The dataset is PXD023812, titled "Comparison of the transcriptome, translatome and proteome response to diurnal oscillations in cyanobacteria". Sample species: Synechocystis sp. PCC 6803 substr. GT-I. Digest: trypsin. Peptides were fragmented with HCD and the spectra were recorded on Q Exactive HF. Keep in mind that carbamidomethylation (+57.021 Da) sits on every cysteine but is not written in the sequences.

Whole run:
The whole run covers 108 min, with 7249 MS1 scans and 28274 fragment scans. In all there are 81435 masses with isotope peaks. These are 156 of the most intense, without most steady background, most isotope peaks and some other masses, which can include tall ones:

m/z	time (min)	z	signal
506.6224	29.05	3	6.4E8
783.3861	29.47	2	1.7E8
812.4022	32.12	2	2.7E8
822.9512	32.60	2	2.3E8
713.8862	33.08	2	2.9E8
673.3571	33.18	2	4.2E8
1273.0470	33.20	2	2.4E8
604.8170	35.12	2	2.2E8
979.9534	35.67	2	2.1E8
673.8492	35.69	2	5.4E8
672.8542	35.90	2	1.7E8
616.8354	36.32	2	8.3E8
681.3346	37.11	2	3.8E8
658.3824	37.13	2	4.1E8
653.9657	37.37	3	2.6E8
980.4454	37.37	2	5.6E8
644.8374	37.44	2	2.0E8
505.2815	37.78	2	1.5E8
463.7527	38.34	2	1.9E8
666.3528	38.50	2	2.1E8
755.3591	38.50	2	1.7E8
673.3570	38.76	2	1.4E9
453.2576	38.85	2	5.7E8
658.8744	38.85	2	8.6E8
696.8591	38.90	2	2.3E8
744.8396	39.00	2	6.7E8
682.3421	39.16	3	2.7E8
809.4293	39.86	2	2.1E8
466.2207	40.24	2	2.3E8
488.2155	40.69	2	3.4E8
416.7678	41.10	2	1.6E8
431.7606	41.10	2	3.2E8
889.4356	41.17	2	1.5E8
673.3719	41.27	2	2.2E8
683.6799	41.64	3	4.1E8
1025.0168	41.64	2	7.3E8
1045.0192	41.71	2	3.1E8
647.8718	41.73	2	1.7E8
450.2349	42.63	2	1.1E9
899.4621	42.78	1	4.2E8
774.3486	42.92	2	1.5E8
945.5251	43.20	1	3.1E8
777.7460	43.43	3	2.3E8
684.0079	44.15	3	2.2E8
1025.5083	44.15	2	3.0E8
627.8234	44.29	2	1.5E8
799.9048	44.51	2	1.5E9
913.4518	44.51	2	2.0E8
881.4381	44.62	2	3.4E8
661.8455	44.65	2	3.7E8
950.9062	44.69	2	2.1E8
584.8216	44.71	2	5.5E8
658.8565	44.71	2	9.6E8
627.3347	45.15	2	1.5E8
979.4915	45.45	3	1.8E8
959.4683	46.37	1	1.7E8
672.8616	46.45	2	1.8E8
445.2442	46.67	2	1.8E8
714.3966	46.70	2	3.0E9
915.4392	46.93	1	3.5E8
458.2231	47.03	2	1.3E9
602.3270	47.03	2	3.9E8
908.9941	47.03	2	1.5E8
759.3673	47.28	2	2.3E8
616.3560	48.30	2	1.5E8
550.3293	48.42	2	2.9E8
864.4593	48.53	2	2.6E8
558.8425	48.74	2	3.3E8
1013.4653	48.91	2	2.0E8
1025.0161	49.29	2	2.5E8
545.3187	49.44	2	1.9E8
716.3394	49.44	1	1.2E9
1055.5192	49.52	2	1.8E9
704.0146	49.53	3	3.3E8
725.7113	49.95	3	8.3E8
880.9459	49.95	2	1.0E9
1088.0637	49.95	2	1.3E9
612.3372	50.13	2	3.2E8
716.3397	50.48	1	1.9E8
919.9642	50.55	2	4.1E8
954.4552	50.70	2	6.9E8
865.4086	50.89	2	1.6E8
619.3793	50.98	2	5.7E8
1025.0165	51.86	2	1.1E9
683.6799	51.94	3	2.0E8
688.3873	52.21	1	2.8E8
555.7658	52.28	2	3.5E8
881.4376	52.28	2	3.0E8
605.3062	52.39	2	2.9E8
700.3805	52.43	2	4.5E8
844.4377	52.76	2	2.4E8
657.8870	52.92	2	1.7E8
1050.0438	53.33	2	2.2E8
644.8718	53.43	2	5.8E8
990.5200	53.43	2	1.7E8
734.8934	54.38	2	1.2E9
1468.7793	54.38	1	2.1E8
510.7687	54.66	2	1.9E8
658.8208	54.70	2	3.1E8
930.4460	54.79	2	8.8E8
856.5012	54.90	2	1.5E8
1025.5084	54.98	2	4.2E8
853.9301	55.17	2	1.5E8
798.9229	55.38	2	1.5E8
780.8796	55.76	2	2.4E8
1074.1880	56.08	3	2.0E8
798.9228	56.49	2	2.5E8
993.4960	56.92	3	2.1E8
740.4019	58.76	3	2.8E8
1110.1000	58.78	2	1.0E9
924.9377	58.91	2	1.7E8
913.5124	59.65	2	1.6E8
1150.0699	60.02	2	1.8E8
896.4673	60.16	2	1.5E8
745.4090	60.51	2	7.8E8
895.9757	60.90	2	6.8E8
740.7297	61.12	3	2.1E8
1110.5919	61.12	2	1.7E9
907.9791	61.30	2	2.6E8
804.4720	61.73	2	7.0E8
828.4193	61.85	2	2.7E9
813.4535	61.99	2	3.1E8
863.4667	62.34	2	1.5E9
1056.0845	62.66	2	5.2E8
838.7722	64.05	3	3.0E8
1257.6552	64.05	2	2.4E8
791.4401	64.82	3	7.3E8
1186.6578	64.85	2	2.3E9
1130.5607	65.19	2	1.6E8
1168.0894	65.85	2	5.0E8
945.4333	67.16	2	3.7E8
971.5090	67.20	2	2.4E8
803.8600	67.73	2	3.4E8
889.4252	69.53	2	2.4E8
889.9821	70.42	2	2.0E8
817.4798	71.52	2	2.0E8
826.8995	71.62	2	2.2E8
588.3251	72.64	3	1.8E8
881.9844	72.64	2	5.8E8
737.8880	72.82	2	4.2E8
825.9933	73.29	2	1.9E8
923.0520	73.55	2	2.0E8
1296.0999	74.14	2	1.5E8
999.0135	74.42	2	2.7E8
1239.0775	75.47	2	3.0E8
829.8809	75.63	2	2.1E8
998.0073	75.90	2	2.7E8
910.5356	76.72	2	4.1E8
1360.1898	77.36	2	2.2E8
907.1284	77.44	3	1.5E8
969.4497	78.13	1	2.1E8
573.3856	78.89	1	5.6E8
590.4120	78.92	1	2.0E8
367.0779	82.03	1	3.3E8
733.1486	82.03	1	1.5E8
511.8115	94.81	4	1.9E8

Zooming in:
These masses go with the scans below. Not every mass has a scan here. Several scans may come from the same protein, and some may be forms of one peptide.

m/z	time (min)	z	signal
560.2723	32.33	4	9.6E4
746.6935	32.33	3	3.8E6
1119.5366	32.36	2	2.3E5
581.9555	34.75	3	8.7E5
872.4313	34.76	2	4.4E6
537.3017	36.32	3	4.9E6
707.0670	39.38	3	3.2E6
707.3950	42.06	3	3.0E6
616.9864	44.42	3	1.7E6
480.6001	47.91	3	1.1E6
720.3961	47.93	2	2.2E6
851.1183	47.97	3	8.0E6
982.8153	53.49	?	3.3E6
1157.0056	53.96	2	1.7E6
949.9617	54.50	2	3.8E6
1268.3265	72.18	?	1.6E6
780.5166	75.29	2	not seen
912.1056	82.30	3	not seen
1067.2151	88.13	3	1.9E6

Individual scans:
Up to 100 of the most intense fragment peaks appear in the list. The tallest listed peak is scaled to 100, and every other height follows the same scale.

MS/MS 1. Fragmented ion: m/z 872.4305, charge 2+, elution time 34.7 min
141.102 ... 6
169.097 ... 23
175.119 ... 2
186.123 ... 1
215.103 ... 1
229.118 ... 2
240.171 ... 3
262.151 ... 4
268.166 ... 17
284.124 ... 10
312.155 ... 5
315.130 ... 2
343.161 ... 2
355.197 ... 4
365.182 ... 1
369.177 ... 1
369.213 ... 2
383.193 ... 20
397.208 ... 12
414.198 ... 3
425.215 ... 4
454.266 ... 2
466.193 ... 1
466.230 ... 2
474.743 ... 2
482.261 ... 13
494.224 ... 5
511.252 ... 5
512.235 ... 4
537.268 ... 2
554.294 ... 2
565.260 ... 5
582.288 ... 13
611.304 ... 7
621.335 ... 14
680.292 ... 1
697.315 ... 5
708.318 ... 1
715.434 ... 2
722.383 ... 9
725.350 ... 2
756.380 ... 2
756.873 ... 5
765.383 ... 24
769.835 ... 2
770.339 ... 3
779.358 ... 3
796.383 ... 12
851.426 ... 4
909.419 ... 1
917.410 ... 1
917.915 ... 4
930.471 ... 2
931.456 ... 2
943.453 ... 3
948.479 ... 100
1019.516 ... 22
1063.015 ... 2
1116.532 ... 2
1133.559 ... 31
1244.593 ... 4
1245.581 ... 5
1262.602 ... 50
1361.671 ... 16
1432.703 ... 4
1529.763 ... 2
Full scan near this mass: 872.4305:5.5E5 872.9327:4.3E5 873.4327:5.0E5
What it could be:
1. VDPAVENAPETPVYSR	almost certain
Source protein: Probable peptidyl-prolyl cis-trans isomerase sll0227 (sll0227, P72704)
What each peak is:
y1: 175.119
y2: 262.151
y3: 425.215
y5: 621.335
y6: 722.383
y7: 851.426
y8: 948.479
y8^2+: 474.743
y9: 1019.516
y10: 1133.559
y11: 1262.602
y12: 1361.671
y13: 1432.703
y14: 1529.763
y14^2+: 765.383
b2: 215.103
b3: 312.155
b4: 383.193
b5: 482.261
b6: 611.304
b7: 725.350
b8: 796.383
y8-18: 930.471
y8-17: 931.456
y8-17^2+: 466.230
y10-17: 1116.532
y11-18: 1244.593
y11-17: 1245.581
y14-18^2+: 756.380
y14-17^2+: 756.873
b4-18: 365.182
b7-17: 708.318
b8-17: 779.358
a4: 355.197
a5: 454.266
PA-28 internal: 141.102
PA internal: 169.097
VE internal: 229.118
PAV internal: 268.166
DPA internal: 284.124
ENA internal: 315.130
VEN internal: 343.161
PAVE internal: 397.208
AVEN internal: 414.198
PAVEN internal: 511.252
PAVENA internal: 582.288

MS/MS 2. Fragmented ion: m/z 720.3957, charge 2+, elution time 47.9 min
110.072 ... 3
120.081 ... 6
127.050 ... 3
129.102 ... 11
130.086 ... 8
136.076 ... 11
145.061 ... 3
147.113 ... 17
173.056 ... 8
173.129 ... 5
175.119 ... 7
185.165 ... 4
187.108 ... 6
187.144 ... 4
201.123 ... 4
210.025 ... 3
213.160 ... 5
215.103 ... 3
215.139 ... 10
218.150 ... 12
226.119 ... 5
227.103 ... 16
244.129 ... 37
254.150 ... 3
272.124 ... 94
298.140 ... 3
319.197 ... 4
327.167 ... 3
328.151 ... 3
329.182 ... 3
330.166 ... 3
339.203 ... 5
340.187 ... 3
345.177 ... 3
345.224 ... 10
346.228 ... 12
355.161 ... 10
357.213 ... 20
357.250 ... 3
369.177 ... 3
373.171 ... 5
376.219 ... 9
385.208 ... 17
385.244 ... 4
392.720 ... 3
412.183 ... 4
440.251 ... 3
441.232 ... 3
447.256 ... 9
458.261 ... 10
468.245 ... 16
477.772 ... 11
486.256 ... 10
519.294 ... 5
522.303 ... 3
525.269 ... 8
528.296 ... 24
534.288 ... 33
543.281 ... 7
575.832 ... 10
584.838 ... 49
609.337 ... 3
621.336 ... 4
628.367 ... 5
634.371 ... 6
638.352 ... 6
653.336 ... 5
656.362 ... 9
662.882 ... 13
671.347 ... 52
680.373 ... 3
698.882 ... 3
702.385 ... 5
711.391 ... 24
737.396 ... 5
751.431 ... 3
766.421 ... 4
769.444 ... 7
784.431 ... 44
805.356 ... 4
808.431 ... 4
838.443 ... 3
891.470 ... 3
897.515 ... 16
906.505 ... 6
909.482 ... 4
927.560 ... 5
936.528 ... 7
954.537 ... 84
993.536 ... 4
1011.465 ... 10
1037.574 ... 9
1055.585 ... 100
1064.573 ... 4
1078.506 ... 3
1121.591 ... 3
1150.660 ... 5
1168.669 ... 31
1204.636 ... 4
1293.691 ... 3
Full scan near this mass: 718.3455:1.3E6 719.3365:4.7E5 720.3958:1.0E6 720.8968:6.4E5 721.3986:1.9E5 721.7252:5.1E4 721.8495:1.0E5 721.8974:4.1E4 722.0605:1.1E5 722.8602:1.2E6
What it could be:
1. N[+0.9840]GVLTGLLHSAGTAK	almost certain
Source protein: Sll0887 protein (sll0887, Q55361)
What each peak is:
y1: 147.113
y2: 218.150
y3: 319.197
y4: 376.219
y5: 447.256
y6: 534.288
y7: 671.347
y8: 784.431
y8^2+: 392.720
y9: 897.515
y10: 954.537
y10^2+: 477.772
y11: 1055.585
y11^2+: 528.296
y12: 1168.669
y12^2+: 584.838
y13^2+: 634.371
y14^2+: 662.882
b2: 173.056
b3: 272.124
b4: 385.208
b5: 486.256
b6: 543.281
b7: 656.362
b8: 769.444
b9: 906.505
b10: 993.536
b11: 1064.573
b12: 1121.591
b14: 1293.691
y1-18: 129.102
y1-17: 130.086
y2-17: 201.123
y7-18: 653.336
y8-18: 766.421
y9-18^2+: 440.251
y10-18: 936.528
y11-18: 1037.574
y11-18^2+: 519.294
y12-18: 1150.660
y12-18^2+: 575.832
b5-18: 468.245
b6-18: 525.269
b7-18: 638.352
b8-18: 751.431
b13-18: 1204.636
a2: 145.061
a3: 244.129
a4: 357.213
a5: 458.261
a7: 628.367
prec-18^2+: 711.391
VL-28 internal: 185.165
LT-28 internal: 187.144
VL internal: 213.160
LT internal: 215.139
LTGL internal: 385.244
imm. H: 110.072

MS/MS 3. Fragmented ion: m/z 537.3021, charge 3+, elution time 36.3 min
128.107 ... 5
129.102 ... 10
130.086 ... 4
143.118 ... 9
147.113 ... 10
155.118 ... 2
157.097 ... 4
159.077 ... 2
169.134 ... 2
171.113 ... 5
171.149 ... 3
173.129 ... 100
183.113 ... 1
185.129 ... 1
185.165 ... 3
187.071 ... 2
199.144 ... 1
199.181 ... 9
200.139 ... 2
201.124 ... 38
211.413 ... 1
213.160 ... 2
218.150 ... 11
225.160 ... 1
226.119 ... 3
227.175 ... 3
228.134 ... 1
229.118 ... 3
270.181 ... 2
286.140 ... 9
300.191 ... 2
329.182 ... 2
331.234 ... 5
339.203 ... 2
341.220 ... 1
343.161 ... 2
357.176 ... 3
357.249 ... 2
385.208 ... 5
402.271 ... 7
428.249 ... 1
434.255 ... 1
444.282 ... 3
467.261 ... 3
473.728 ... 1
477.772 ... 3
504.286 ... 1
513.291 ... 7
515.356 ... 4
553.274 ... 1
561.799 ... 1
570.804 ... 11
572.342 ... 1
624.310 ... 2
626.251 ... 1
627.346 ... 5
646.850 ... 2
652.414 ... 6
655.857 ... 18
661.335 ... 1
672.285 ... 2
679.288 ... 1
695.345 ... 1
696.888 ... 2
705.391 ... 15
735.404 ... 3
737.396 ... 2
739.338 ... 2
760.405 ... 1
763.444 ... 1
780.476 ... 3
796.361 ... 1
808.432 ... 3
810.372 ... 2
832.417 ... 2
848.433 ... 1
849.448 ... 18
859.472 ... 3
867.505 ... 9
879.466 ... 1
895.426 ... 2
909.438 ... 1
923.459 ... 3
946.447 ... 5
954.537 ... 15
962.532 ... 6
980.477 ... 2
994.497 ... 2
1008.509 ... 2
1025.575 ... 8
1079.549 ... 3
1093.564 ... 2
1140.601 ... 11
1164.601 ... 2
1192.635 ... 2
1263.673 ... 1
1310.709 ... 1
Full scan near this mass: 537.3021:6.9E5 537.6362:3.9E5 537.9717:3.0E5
What it could be:
1. TVVGLDASSQHLALAK	almost certain
Source protein: Slr1618 protein (slr1618, P72896)
What each peak is:
y1: 147.113
y2: 218.150
y3: 331.234
y4: 402.271
y5: 515.356
y6: 652.414
y7: 780.476
y8: 867.505
y8^2+: 434.255
y9: 954.537
y9^2+: 477.772
y10: 1025.575
y10^2+: 513.291
y11: 1140.601
y11^2+: 570.804
y12^2+: 627.346
y13: 1310.709
y13^2+: 655.857
y14^2+: 705.391
b2: 201.124
b3: 300.191
y1-18: 129.102
y1-17: 130.086
y2-18: 200.139
y7-17: 763.444
y10-18^2+: 504.286
y11-18^2+: 561.799
y13-18^2+: 646.850
b2-18: 183.113
b4-18: 339.203
a2: 173.129
GL-28 internal: 143.118
VG internal: 157.097
AS internal: 159.077
GL internal: 171.113
VV-28 internal: 171.149
LA internal: 185.129
DA internal: 187.071
VV internal: 199.144
LD internal: 229.118
VGL internal: 270.181
GLD internal: 286.140
GLDA internal: 357.176
VGLD internal: 385.208

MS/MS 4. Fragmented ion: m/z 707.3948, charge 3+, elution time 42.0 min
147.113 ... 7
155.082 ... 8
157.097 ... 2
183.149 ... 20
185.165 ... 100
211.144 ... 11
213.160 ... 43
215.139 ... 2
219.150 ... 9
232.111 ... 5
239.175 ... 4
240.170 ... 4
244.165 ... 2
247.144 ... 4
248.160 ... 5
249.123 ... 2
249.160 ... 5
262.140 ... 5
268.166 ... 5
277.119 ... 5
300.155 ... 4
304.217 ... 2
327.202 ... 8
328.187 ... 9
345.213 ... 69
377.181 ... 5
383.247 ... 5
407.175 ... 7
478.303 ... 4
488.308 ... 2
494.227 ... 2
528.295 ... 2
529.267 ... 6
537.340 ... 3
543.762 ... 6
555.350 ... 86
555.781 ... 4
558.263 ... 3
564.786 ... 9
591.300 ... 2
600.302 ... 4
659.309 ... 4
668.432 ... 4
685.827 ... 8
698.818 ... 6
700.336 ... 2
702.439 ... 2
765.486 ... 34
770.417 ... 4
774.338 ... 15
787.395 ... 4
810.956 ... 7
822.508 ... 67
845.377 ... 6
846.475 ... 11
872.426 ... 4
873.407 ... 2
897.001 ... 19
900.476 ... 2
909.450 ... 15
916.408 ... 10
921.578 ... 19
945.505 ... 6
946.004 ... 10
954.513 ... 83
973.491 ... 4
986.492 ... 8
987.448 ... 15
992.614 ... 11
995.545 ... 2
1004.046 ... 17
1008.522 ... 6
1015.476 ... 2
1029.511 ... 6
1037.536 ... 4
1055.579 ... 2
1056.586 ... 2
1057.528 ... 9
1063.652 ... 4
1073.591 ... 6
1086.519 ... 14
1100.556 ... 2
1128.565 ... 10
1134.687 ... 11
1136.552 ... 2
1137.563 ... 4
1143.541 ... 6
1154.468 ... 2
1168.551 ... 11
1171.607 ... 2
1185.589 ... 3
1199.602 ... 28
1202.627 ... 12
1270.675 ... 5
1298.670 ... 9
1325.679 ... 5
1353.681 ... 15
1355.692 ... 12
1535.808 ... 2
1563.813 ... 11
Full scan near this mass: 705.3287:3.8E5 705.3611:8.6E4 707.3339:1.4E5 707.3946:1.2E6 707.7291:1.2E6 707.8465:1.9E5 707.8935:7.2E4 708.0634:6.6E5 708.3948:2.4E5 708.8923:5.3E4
What it could be:
1. IVDTANRTN[+0.9840]AAAVGPIPLPTK	more likely than not
2. IVDTAN[+0.9840]RTNAAAVGPIPLPTK	less likely
These differ only in where the modification sits.
Source protein: Small ribosomal subunit protein uS10 (rpsJ, P74226)
What each peak is (top candidate):
y1: 147.113
y2: 248.160
y3: 345.213
y5: 555.350
y6: 668.432
y7: 765.486
y7^2+: 383.247
y8: 822.508
y9: 921.578
y10: 992.614
y11: 1063.652
y12: 1134.687
y16^2+: 810.956
y17^2+: 846.475
y18^2+: 897.001
y19^2+: 954.513
y20^2+: 1004.046
b2: 213.160
b3: 328.187
b7: 770.417
b9: 986.492
b10: 1057.528
b10^2+: 529.267
b11: 1128.565
b11^2+: 564.786
b12: 1199.602
b12^2+: 600.302
b13: 1298.670
b14: 1355.692
y3-18: 327.202
y5-18: 537.340
y19-18^2+: 945.505
y19-17^2+: 946.004
b11-18^2+: 555.781
b12-18^2+: 591.300
a2: 185.165
a12: 1171.607
a13: 1270.675
GP internal: 155.082
VG internal: 157.097
PI-28 internal: 183.149
PI internal: 211.144
GPI internal: 268.166

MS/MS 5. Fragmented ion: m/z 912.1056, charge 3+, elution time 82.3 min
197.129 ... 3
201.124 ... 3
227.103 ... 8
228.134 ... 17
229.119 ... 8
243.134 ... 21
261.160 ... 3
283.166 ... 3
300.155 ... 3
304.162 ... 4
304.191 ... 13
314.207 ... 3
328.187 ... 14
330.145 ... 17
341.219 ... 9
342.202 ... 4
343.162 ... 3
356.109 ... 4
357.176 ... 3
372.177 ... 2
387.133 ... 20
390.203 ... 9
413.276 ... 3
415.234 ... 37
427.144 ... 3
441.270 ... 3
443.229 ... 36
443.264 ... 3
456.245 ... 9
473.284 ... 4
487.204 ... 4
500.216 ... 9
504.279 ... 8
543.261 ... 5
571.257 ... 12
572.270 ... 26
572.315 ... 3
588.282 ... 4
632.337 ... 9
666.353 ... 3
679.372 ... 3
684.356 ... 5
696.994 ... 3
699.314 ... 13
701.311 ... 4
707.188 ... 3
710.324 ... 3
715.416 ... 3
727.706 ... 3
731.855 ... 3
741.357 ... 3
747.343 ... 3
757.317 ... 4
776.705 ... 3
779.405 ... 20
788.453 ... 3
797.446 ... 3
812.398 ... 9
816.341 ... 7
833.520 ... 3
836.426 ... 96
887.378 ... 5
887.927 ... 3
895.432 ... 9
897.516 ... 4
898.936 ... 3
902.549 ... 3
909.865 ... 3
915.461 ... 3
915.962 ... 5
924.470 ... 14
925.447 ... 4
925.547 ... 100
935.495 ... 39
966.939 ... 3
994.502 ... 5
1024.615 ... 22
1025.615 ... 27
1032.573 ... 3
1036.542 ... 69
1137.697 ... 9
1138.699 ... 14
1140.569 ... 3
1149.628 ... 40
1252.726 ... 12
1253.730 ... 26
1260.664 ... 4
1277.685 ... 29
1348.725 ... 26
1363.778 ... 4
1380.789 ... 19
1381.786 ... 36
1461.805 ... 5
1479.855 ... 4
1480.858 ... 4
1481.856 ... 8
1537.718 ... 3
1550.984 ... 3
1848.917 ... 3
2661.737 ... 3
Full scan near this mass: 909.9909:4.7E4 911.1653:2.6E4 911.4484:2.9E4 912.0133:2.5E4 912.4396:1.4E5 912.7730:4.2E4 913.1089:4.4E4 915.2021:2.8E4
What it could be:
1. [-17.0265]-QAFLEEDAPECLAQLTVGFQSLER	almost certain
Source protein: histidine kinase (sll1296, P73172)
What each peak is:
y2: 304.162
y4: 504.279
y5: 632.337
y6: 779.405
y6^2+: 390.203
y7: 836.426
y8: 935.495
y9: 1036.542
y10: 1149.628
y11: 1277.685
y12: 1348.725
y13: 1461.805
y16^2+: 924.470
b3: 330.145
b4: 443.229
b5: 572.270
b6: 701.311
b7: 816.341
b8: 887.378
y11-17: 1260.664
y12-17^2+: 666.353
y16-18^2+: 915.461
y16-17^2+: 915.962
a4: 415.234
TV internal: 201.124
PE internal: 227.103
LE internal: 243.134
FL internal: 261.160
LTV internal: 314.207
LEE internal: 372.177
PEC internal: 387.133
LEED internal: 487.204
PECL internal: 500.216
PECLA internal: 571.257
PECLAQ internal: 699.314

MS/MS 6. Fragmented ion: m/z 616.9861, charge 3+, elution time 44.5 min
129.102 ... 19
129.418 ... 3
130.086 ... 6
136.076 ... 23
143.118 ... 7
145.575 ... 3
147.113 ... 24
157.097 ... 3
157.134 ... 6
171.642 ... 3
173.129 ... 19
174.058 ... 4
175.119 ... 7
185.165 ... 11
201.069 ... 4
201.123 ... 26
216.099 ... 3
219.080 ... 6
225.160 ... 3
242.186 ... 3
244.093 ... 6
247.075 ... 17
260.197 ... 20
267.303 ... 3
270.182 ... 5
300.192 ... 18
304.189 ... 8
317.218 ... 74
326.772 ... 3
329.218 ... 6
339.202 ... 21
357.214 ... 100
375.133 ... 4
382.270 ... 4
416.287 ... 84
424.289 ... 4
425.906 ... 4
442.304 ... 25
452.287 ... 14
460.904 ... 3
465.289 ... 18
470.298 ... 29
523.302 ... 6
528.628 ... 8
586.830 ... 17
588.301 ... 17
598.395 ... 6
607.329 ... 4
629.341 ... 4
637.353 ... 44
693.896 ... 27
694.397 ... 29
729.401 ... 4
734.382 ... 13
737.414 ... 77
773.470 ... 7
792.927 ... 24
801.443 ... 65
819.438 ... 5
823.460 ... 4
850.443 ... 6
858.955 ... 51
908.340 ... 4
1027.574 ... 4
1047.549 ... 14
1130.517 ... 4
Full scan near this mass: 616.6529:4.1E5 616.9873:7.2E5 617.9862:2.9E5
What it could be:
1. MDQSLTQDRPLAAVFR via the M+1 peak	almost certain
Source protein: Global nitrogen regulator (ntcA, P33779)
What each peak is:
y1: 175.119
y7: 773.470
y8^2+: 465.289
y10^2+: 586.830
y11^2+: 637.353
y12^2+: 693.896
y13^2+: 737.414
y14^2+: 801.443
y15^2+: 858.955
b2: 247.075
b3: 375.133
y9-17: 1027.574
y14-17^2+: 792.927
y15-17^2+: 850.443
a2: 219.080
PLAAV internal: 452.287
y12^2+ 13C: 694.397

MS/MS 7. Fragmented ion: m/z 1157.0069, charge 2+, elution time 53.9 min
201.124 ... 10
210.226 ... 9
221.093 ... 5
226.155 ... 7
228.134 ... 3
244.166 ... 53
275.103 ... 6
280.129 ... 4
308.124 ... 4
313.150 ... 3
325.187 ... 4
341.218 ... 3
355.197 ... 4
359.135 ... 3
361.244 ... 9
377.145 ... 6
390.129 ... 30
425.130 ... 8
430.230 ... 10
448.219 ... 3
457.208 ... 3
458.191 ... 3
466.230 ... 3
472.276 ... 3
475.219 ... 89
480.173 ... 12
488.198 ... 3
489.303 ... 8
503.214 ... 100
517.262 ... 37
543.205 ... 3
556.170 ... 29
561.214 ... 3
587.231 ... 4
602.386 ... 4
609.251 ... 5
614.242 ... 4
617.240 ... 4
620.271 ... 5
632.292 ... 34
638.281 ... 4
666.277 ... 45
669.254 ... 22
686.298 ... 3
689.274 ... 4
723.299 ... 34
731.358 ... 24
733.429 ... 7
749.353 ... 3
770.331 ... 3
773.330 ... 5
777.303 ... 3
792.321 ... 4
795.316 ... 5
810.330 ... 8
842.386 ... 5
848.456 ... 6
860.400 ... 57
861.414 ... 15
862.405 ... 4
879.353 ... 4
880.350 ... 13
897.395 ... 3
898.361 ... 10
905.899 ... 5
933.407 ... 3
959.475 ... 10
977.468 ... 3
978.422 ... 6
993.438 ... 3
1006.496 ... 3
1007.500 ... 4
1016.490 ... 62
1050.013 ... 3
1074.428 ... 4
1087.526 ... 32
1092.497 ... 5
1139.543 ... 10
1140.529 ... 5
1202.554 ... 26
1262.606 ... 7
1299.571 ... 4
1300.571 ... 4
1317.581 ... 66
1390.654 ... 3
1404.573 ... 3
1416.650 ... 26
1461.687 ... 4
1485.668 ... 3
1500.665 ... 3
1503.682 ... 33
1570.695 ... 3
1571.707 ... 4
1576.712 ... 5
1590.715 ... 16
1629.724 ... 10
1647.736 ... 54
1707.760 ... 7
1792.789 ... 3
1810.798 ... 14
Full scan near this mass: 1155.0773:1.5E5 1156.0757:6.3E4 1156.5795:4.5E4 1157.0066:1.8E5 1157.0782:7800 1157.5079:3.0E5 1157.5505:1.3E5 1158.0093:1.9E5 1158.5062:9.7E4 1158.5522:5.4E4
What it could be:
1. [-17.0265]-QYDIYGSSVDDAGVEVDSGEPK	almost certain
Source protein: Sll0887 protein (sll0887, Q55361)
What each peak is:
y2: 244.166
y4: 430.230
y5: 517.262
y6: 632.292
y7: 731.358
y8: 860.400
y9: 959.475
y10: 1016.490
y11: 1087.526
y12: 1202.554
y13: 1317.581
y14: 1416.650
y15: 1503.682
y16: 1590.715
y17: 1647.736
y18: 1810.798
y18^2+: 905.899
b2: 275.103
b3: 390.129
b4: 503.214
b5: 666.277
b6: 723.299
b7: 810.330
y2-18: 226.155
y3-18: 355.197
y8-18: 842.386
y13-18: 1299.571
y15-18: 1485.668
y17-18: 1629.724
y18-18: 1792.789
y18-17^2+: 897.395
b7-18: 792.321
b8-18: 879.353
b9-18: 978.422
a4: 475.219
a5: 638.281
YG internal: 221.093
AGV internal: 228.134
YGS internal: 308.124
y13-18 13C: 1300.571

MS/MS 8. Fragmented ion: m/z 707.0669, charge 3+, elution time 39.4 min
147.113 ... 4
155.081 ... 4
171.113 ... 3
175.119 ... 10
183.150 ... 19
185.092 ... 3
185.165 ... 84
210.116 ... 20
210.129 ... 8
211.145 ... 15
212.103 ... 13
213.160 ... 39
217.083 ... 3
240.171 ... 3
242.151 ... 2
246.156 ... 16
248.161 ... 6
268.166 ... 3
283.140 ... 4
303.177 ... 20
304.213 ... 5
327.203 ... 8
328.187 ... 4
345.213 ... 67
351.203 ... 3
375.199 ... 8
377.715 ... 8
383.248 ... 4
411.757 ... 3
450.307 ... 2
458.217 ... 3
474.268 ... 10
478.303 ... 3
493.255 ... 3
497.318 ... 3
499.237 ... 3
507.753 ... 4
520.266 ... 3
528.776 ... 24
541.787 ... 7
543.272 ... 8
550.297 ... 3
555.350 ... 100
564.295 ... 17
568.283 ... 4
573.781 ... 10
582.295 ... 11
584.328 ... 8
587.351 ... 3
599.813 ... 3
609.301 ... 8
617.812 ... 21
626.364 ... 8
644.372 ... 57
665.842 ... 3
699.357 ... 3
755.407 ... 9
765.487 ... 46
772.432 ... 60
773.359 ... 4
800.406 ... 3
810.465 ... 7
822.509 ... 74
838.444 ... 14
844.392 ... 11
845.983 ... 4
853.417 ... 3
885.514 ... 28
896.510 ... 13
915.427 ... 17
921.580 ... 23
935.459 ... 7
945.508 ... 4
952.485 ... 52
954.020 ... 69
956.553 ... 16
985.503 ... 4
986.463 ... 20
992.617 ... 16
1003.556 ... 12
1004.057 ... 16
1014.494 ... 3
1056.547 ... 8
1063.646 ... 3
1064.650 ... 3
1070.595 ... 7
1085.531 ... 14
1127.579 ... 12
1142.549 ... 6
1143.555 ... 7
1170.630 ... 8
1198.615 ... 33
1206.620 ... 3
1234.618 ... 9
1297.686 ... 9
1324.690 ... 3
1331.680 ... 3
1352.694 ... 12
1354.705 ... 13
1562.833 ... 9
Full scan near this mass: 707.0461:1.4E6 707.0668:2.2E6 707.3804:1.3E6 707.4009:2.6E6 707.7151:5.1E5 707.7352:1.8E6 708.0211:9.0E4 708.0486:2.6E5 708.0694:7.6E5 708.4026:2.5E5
What it could be:
1. IVDTANRTNAAAVGPIPLPTK	almost certain
Source protein: Small ribosomal subunit protein uS10 (rpsJ, P74226)
What each peak is:
y1: 147.113
y2: 248.161
y3: 345.213
y5: 555.350
y7: 765.487
y7^2+: 383.248
y8: 822.509
y8^2+: 411.757
y9: 921.580
y10: 992.617
y11: 1063.646
y16^2+: 810.465
y17^2+: 845.983
y18^2+: 896.510
y19^2+: 954.020
y20^2+: 1003.556
b2: 213.160
b3: 328.187
b9: 985.503
b9^2+: 493.255
b10: 1056.547
b10^2+: 528.776
b11: 1127.579
b11^2+: 564.295
b12: 1198.615
b12^2+: 599.813
b13: 1297.686
b14: 1354.705
y3-18: 327.203
y19-17^2+: 945.508
b10-17^2+: 520.266
a2: 185.165
a12: 1170.630
GP internal: 155.081
AV internal: 171.113
PI-28 internal: 183.150
PI internal: 211.145
DT internal: 217.083
AAV internal: 242.151
GPI internal: 268.166
y20^2+ 13C: 1004.057
y11 13C: 1064.650

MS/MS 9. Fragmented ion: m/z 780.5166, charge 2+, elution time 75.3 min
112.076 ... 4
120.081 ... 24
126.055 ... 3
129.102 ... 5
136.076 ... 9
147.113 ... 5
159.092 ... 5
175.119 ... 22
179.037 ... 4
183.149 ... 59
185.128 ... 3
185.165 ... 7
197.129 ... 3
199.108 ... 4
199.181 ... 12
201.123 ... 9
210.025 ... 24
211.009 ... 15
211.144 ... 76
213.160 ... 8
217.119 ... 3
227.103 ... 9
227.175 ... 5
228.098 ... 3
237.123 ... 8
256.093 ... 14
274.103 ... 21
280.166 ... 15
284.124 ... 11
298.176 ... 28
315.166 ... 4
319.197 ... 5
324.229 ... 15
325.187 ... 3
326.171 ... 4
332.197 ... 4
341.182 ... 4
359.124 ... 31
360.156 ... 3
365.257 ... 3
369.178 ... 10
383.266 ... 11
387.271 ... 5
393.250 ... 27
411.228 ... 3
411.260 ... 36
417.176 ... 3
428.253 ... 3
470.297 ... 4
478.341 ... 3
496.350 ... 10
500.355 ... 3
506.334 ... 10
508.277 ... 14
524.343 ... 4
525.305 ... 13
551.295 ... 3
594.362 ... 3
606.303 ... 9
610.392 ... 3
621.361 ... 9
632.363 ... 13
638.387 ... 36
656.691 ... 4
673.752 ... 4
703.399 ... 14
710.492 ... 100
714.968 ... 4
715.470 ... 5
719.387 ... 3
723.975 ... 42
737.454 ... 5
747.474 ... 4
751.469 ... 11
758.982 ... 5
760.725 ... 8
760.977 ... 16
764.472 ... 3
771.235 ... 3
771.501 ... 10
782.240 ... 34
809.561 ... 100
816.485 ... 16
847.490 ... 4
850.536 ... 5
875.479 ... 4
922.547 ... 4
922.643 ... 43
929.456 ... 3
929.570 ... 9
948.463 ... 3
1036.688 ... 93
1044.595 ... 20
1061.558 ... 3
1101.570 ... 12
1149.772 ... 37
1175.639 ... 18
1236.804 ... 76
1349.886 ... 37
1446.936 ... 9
What it could be:
1. IPLSLNIVPLLLVR	almost certain
Source protein: histidine kinase (sll1296, P73172)
What each peak is:
y1: 175.119
y3: 387.271
y4: 500.355
y6: 710.492
y7: 809.561
y8: 922.643
y9: 1036.688
y10: 1149.772
y11: 1236.804
y12: 1349.886
y13: 1446.936
y13^2+: 723.975
b2: 211.144
b3: 324.229
b4: 411.260
b5: 524.343
b6: 638.387
b7: 751.469
b8: 850.536
y11-17^2+: 610.392
y13-18^2+: 714.968
b4-18: 393.250
b5-18: 506.334
b6-17: 621.361
a2: 183.149
a4: 383.266
a5: 496.350
IV-28 internal: 185.165
VP internal: 197.129
LL-28 internal: 199.181
LS internal: 201.123
IV internal: 213.160
LL internal: 227.175
PLS-18 internal: 280.166
PLS internal: 298.176
SLN internal: 315.166
LSLN internal: 428.253
PLSLN internal: 525.305
y13-18^2+ 13C: 715.470
Further peaks fit a co-eluting peptide: DGTIMDLLAAEITAK/2 at m/z 781.41, with y1 147.113, b3 274.103, y3 319.197, y6 632.363, y7 703.399, y8 816.485, y9 929.570, y10 1044.595, y11 1175.639

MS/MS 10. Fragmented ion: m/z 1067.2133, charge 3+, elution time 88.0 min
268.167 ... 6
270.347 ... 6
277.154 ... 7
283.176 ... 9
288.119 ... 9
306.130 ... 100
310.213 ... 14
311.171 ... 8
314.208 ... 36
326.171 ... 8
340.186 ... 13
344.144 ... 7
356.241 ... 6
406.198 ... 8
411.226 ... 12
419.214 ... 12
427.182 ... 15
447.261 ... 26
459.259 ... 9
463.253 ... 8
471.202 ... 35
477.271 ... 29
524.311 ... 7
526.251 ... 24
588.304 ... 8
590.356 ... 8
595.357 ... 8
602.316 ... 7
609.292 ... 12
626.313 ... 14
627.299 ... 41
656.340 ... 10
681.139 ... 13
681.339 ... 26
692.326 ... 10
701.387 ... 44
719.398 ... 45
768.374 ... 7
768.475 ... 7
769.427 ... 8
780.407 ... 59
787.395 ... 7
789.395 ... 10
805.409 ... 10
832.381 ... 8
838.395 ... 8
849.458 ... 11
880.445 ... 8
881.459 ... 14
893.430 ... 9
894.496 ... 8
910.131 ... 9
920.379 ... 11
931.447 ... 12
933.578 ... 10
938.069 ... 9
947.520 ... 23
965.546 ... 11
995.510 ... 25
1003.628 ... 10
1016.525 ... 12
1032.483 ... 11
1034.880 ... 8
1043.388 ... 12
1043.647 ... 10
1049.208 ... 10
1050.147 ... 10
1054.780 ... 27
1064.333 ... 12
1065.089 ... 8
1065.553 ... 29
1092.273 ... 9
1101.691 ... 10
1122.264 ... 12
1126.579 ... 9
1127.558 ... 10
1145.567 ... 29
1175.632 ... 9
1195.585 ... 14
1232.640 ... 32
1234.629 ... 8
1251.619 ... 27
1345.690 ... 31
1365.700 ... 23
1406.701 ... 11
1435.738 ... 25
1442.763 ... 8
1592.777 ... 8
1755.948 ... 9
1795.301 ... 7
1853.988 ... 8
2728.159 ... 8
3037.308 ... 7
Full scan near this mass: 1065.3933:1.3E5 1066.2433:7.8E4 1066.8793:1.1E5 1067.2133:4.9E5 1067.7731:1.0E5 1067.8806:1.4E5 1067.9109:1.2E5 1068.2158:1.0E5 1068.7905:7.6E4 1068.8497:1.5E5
What it could be:
1. TIVYLEPEAEVTPGGVCPLVWVEGLAITGE via the M+1 peak	highly likely
Source protein: Sll0887 protein (sll0887, Q55361)
What each peak is:
y3: 306.130
y4: 419.214
y8: 789.395
y28^3+: 995.510
b3: 314.208
b4: 477.271
b5: 590.356
b6: 719.398
b9: 1016.525
b10: 1145.567
b12: 1345.690
y3-18: 288.119
b4-18: 459.259
b6-18: 701.387
b10-18: 1127.558
PLV internal: 310.213
PGGV internal: 311.171
LEP internal: 340.186
YLE internal: 406.198
EPEA internal: 427.182
PGGVC internal: 471.202
PEAEV internal: 526.251
PLVWV internal: 595.357
PEAEVT internal: 627.299

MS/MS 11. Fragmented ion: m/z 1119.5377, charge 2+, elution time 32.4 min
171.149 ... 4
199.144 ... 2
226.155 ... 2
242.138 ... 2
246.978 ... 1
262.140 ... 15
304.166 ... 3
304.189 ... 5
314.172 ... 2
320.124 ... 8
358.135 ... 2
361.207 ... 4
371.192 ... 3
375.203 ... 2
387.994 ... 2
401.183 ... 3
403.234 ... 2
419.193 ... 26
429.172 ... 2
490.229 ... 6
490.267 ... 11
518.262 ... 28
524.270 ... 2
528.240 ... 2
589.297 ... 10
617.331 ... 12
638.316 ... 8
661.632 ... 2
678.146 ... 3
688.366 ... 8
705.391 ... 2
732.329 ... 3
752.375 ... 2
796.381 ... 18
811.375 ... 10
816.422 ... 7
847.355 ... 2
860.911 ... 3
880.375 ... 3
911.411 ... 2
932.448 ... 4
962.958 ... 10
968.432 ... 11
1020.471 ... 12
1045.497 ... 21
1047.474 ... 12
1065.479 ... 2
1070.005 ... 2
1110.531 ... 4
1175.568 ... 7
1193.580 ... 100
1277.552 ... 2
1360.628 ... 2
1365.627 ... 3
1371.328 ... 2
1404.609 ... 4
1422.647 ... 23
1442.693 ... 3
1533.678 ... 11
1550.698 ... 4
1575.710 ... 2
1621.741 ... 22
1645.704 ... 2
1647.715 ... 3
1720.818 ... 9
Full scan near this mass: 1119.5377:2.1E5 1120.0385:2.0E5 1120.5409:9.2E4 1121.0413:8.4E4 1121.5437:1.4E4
What it could be:
1. VVDGFVAQGGDPKGDGTGGYVDK	almost certain
Source protein: Probable peptidyl-prolyl cis-trans isomerase sll0227 (sll0227, P72704)
What each peak is:
y2: 262.140
y3: 361.207
y4: 524.270
y6: 638.316
y8: 796.381
y9: 911.411
y10: 968.432
y12: 1193.580
y14: 1365.627
y15: 1422.647
y16: 1550.698
y17: 1621.741
y17^2+: 811.375
y18: 1720.818
y18^2+: 860.911
y20^2+: 962.958
y21^2+: 1020.471
y22^2+: 1070.005
b2: 199.144
b3: 314.172
b4: 371.192
b5: 518.262
b6: 617.331
b7: 688.366
b8: 816.422
b11: 1045.497
b15: 1442.693
y12-18: 1175.568
y16-17: 1533.678
a2: 171.149
a5: 490.267
prec-18^2+: 1110.531
PK internal: 226.155
GFV internal: 304.166
DGF internal: 320.124
QGGD internal: 358.135
GFVA internal: 375.203
VDGF internal: 419.193

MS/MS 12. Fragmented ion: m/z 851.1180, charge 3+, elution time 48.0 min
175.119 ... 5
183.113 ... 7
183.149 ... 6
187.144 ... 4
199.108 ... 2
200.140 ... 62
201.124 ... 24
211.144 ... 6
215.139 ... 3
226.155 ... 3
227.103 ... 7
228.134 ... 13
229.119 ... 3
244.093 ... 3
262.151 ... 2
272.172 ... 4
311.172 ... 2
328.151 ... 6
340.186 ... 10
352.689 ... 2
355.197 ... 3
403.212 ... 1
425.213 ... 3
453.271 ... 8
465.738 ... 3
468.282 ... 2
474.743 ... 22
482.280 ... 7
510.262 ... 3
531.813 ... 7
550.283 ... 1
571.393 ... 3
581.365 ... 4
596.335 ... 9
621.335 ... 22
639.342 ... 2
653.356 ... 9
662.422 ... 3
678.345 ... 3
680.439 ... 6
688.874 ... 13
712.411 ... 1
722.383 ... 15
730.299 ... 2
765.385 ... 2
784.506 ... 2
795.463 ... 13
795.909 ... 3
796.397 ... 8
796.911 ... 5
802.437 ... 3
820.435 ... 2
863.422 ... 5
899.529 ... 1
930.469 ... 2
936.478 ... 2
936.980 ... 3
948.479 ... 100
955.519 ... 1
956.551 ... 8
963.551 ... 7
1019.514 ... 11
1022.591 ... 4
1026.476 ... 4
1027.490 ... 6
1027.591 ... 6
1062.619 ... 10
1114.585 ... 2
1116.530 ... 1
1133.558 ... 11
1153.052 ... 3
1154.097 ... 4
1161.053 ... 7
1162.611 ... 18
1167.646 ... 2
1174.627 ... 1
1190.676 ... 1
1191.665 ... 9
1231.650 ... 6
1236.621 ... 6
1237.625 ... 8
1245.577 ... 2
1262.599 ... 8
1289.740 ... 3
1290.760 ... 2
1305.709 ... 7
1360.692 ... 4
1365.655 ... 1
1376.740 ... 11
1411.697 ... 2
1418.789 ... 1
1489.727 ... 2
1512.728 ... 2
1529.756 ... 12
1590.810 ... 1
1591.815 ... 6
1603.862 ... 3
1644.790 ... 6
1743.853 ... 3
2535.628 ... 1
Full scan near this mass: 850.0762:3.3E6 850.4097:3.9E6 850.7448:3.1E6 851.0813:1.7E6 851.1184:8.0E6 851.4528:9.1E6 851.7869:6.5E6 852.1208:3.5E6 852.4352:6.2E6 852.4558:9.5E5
Compared with scan 1, this peptide measures about 807.49 Da heavier. Recurring here: that scan's y6, y8, y8^2+, y9, y10, y11, y14 and y14^2+. Moved by the same mass: scan 1's b2 to 1022.591 (b9 here), b4 to 1190.676 (b11 here), b5 to 1289.740 (b12 here), b6 to 1418.789 (b13 here), b8 to 1603.862 (b15 here).
What it could be:
1. NIPLEIKVDPAVENAPETPVYSR	almost certain
Source protein: Probable peptidyl-prolyl cis-trans isomerase sll0227 (sll0227, P72704)
What each peak is:
y1: 175.119
y2: 262.151
y3: 425.213
y5: 621.335
y5^2+: 311.172
y6: 722.383
y8: 948.479
y8^2+: 474.743
y9: 1019.514
y9^2+: 510.262
y10: 1133.558
y11: 1262.599
y14: 1529.756
y14^2+: 765.385
y15: 1644.790
y16: 1743.853
y17^2+: 936.478
y21^2+: 1162.611
b2: 228.134
b9: 1022.591
b11: 1190.676
b12: 1289.740
b13: 1418.789
b15: 1603.862
b15^2+: 802.437
y6-18^2+: 352.689
y8-18: 930.469
y8-18^2+: 465.738
y10-17: 1116.530
y11-17: 1245.577
y14-17: 1512.728
y16-18^2+: 863.422
y21-17^2+: 1154.097
b5-17: 550.283
a2: 200.140
IP-28 internal: 183.149
TP internal: 199.108
VE-28 internal: 201.124
IP internal: 211.144
PE internal: 227.103
VE internal: 229.119
EN internal: 244.093
PET internal: 328.151
PLE internal: 340.186
IPLE internal: 453.271
PLEIK internal: 581.365
PLEIKV internal: 680.439
y17^2+ 13C: 936.980

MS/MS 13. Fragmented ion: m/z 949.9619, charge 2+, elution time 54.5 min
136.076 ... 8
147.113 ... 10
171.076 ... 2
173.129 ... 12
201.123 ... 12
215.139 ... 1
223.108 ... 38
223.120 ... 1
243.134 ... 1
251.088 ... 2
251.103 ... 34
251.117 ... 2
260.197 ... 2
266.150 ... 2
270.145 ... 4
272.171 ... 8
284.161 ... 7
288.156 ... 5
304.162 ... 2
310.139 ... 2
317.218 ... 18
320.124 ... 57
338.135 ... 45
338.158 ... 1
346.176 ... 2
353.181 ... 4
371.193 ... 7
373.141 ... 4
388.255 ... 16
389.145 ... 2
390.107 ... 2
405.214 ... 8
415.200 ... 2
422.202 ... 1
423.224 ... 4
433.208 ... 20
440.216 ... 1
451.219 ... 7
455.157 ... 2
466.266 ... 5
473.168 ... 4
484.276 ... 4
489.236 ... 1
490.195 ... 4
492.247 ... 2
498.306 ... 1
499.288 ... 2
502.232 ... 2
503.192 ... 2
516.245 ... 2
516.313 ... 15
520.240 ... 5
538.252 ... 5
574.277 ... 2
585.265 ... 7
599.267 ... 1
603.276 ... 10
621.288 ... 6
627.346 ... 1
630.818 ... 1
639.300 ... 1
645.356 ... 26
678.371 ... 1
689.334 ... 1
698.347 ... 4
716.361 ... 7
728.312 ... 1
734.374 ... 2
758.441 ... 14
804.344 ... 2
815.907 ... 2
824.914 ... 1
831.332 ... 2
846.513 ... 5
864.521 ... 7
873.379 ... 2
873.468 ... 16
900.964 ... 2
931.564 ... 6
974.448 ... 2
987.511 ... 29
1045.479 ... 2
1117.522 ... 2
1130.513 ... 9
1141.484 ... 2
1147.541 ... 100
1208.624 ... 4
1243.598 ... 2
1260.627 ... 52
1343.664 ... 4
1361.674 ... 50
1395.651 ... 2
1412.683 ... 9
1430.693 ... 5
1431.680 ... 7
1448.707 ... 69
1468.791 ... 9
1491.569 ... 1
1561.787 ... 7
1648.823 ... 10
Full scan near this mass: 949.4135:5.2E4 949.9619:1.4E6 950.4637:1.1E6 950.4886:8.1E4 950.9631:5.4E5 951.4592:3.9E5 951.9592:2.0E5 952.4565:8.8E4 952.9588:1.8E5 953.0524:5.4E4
What it could be:
1. SYSLSTLCNDIEQAGLK	almost certain
Source protein: Slr1618 protein (slr1618, P72896)
What each peak is:
y1: 147.113
y2: 260.197
y3: 317.218
y4: 388.255
y5: 516.313
y6: 645.356
y7: 758.441
y8: 873.468
y9: 987.511
y10: 1147.541
y10^2+: 574.277
y11: 1260.627
y11^2+: 630.818
y12: 1361.674
y13: 1448.707
y14: 1561.787
y15: 1648.823
y15^2+: 824.914
b2: 251.103
b3: 338.135
b4: 451.219
b5: 538.252
b6: 639.300
b10: 1141.484
y5-17: 499.288
y6-18: 627.346
y10-17: 1130.513
y11-17: 1243.598
y12-18: 1343.664
y13-18: 1430.693
y13-17: 1431.680
y15-18^2+: 815.907
b3-18: 320.124
b4-18: 433.208
b5-18: 520.240
b6-18: 621.288
b7-18: 734.374
a2: 223.108
a3: 310.139
a4: 423.224
SL-28 internal: 173.129
SL internal: 201.123
TL internal: 215.139
IE internal: 243.134
SLS-18 internal: 270.145
SLS internal: 288.156
IEQ-18 internal: 353.181
IEQ internal: 371.193
CND internal: 390.107
LCND internal: 503.192
imm. Y: 136.076

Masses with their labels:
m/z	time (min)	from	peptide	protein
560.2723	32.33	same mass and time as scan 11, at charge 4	VVDGFVAQGGDPKGDGTGGYVDK	sll0227
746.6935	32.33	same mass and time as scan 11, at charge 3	VVDGFVAQGGDPKGDGTGGYVDK	sll0227
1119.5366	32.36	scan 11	VVDGFVAQGGDPKGDGTGGYVDK	sll0227
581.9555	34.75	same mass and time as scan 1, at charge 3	VDPAVENAPETPVYSR	sll0227
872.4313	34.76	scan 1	VDPAVENAPETPVYSR	sll0227
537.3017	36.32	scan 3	TVVGLDASSQHLALAK	Slr1618 protein (P72896)
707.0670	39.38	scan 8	IVDTANRTNAAAVGPIPLPTK	rpsJ
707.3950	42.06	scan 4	IVDTANRTN[+0.9840]AAAVGPIPLPTK (site uncertain)	rpsJ
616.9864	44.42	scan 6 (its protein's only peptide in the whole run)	MDQSLTQDRPLAAVFR via the M+1 peak	ntcA (rests on one peptide)
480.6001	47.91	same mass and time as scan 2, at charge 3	N[+0.9840]GVLTGLLHSAGTAK	Sll0887 protein (Q55361)
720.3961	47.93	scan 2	N[+0.9840]GVLTGLLHSAGTAK	Sll0887 protein (Q55361)
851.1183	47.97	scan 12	NIPLEIKVDPAVENAPETPVYSR	sll0227
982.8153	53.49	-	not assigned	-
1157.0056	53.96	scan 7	[-17.0265]-QYDIYGSSVDDAGVEVDSGEPK	Sll0887 protein (Q55361)
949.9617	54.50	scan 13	SYSLSTLCNDIEQAGLK	Slr1618 protein (P72896)
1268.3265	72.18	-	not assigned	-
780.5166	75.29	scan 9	IPLSLNIVPLLLVR	histidine kinase (P73172)
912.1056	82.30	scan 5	[-17.0265]-QAFLEEDAPECLAQLTVGFQSLER	histidine kinase (P73172)
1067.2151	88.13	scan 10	TIVYLEPEAEVTPGGVCPLVWVEGLAITGE via the M+1 peak	Sll0887 protein (Q55361)

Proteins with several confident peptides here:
- Scans 1, 11 and 12: 3 peptides of Probable peptidyl-prolyl cis-trans isomerase sll0227 (sll0227, P72704). These scans cover residues 110-132 and 139-161 of its 246 residues.
- Scans 2, 7 and 10: 3 peptides of Sll0887 protein (sll0887, Q55361). These scans cover residues 22-43, 308-322 and 417-446 of its 446 residues.
- Scans 3 and 13: 2 peptides of Slr1618 protein (slr1618, P72896). These scans cover residues 65-80 and 174-190 of its 261 residues.
- Scans 5 and 9: 2 peptides of histidine kinase (sll1296, P73172). These scans cover residues 16-39 and 643-656 of its 924 residues.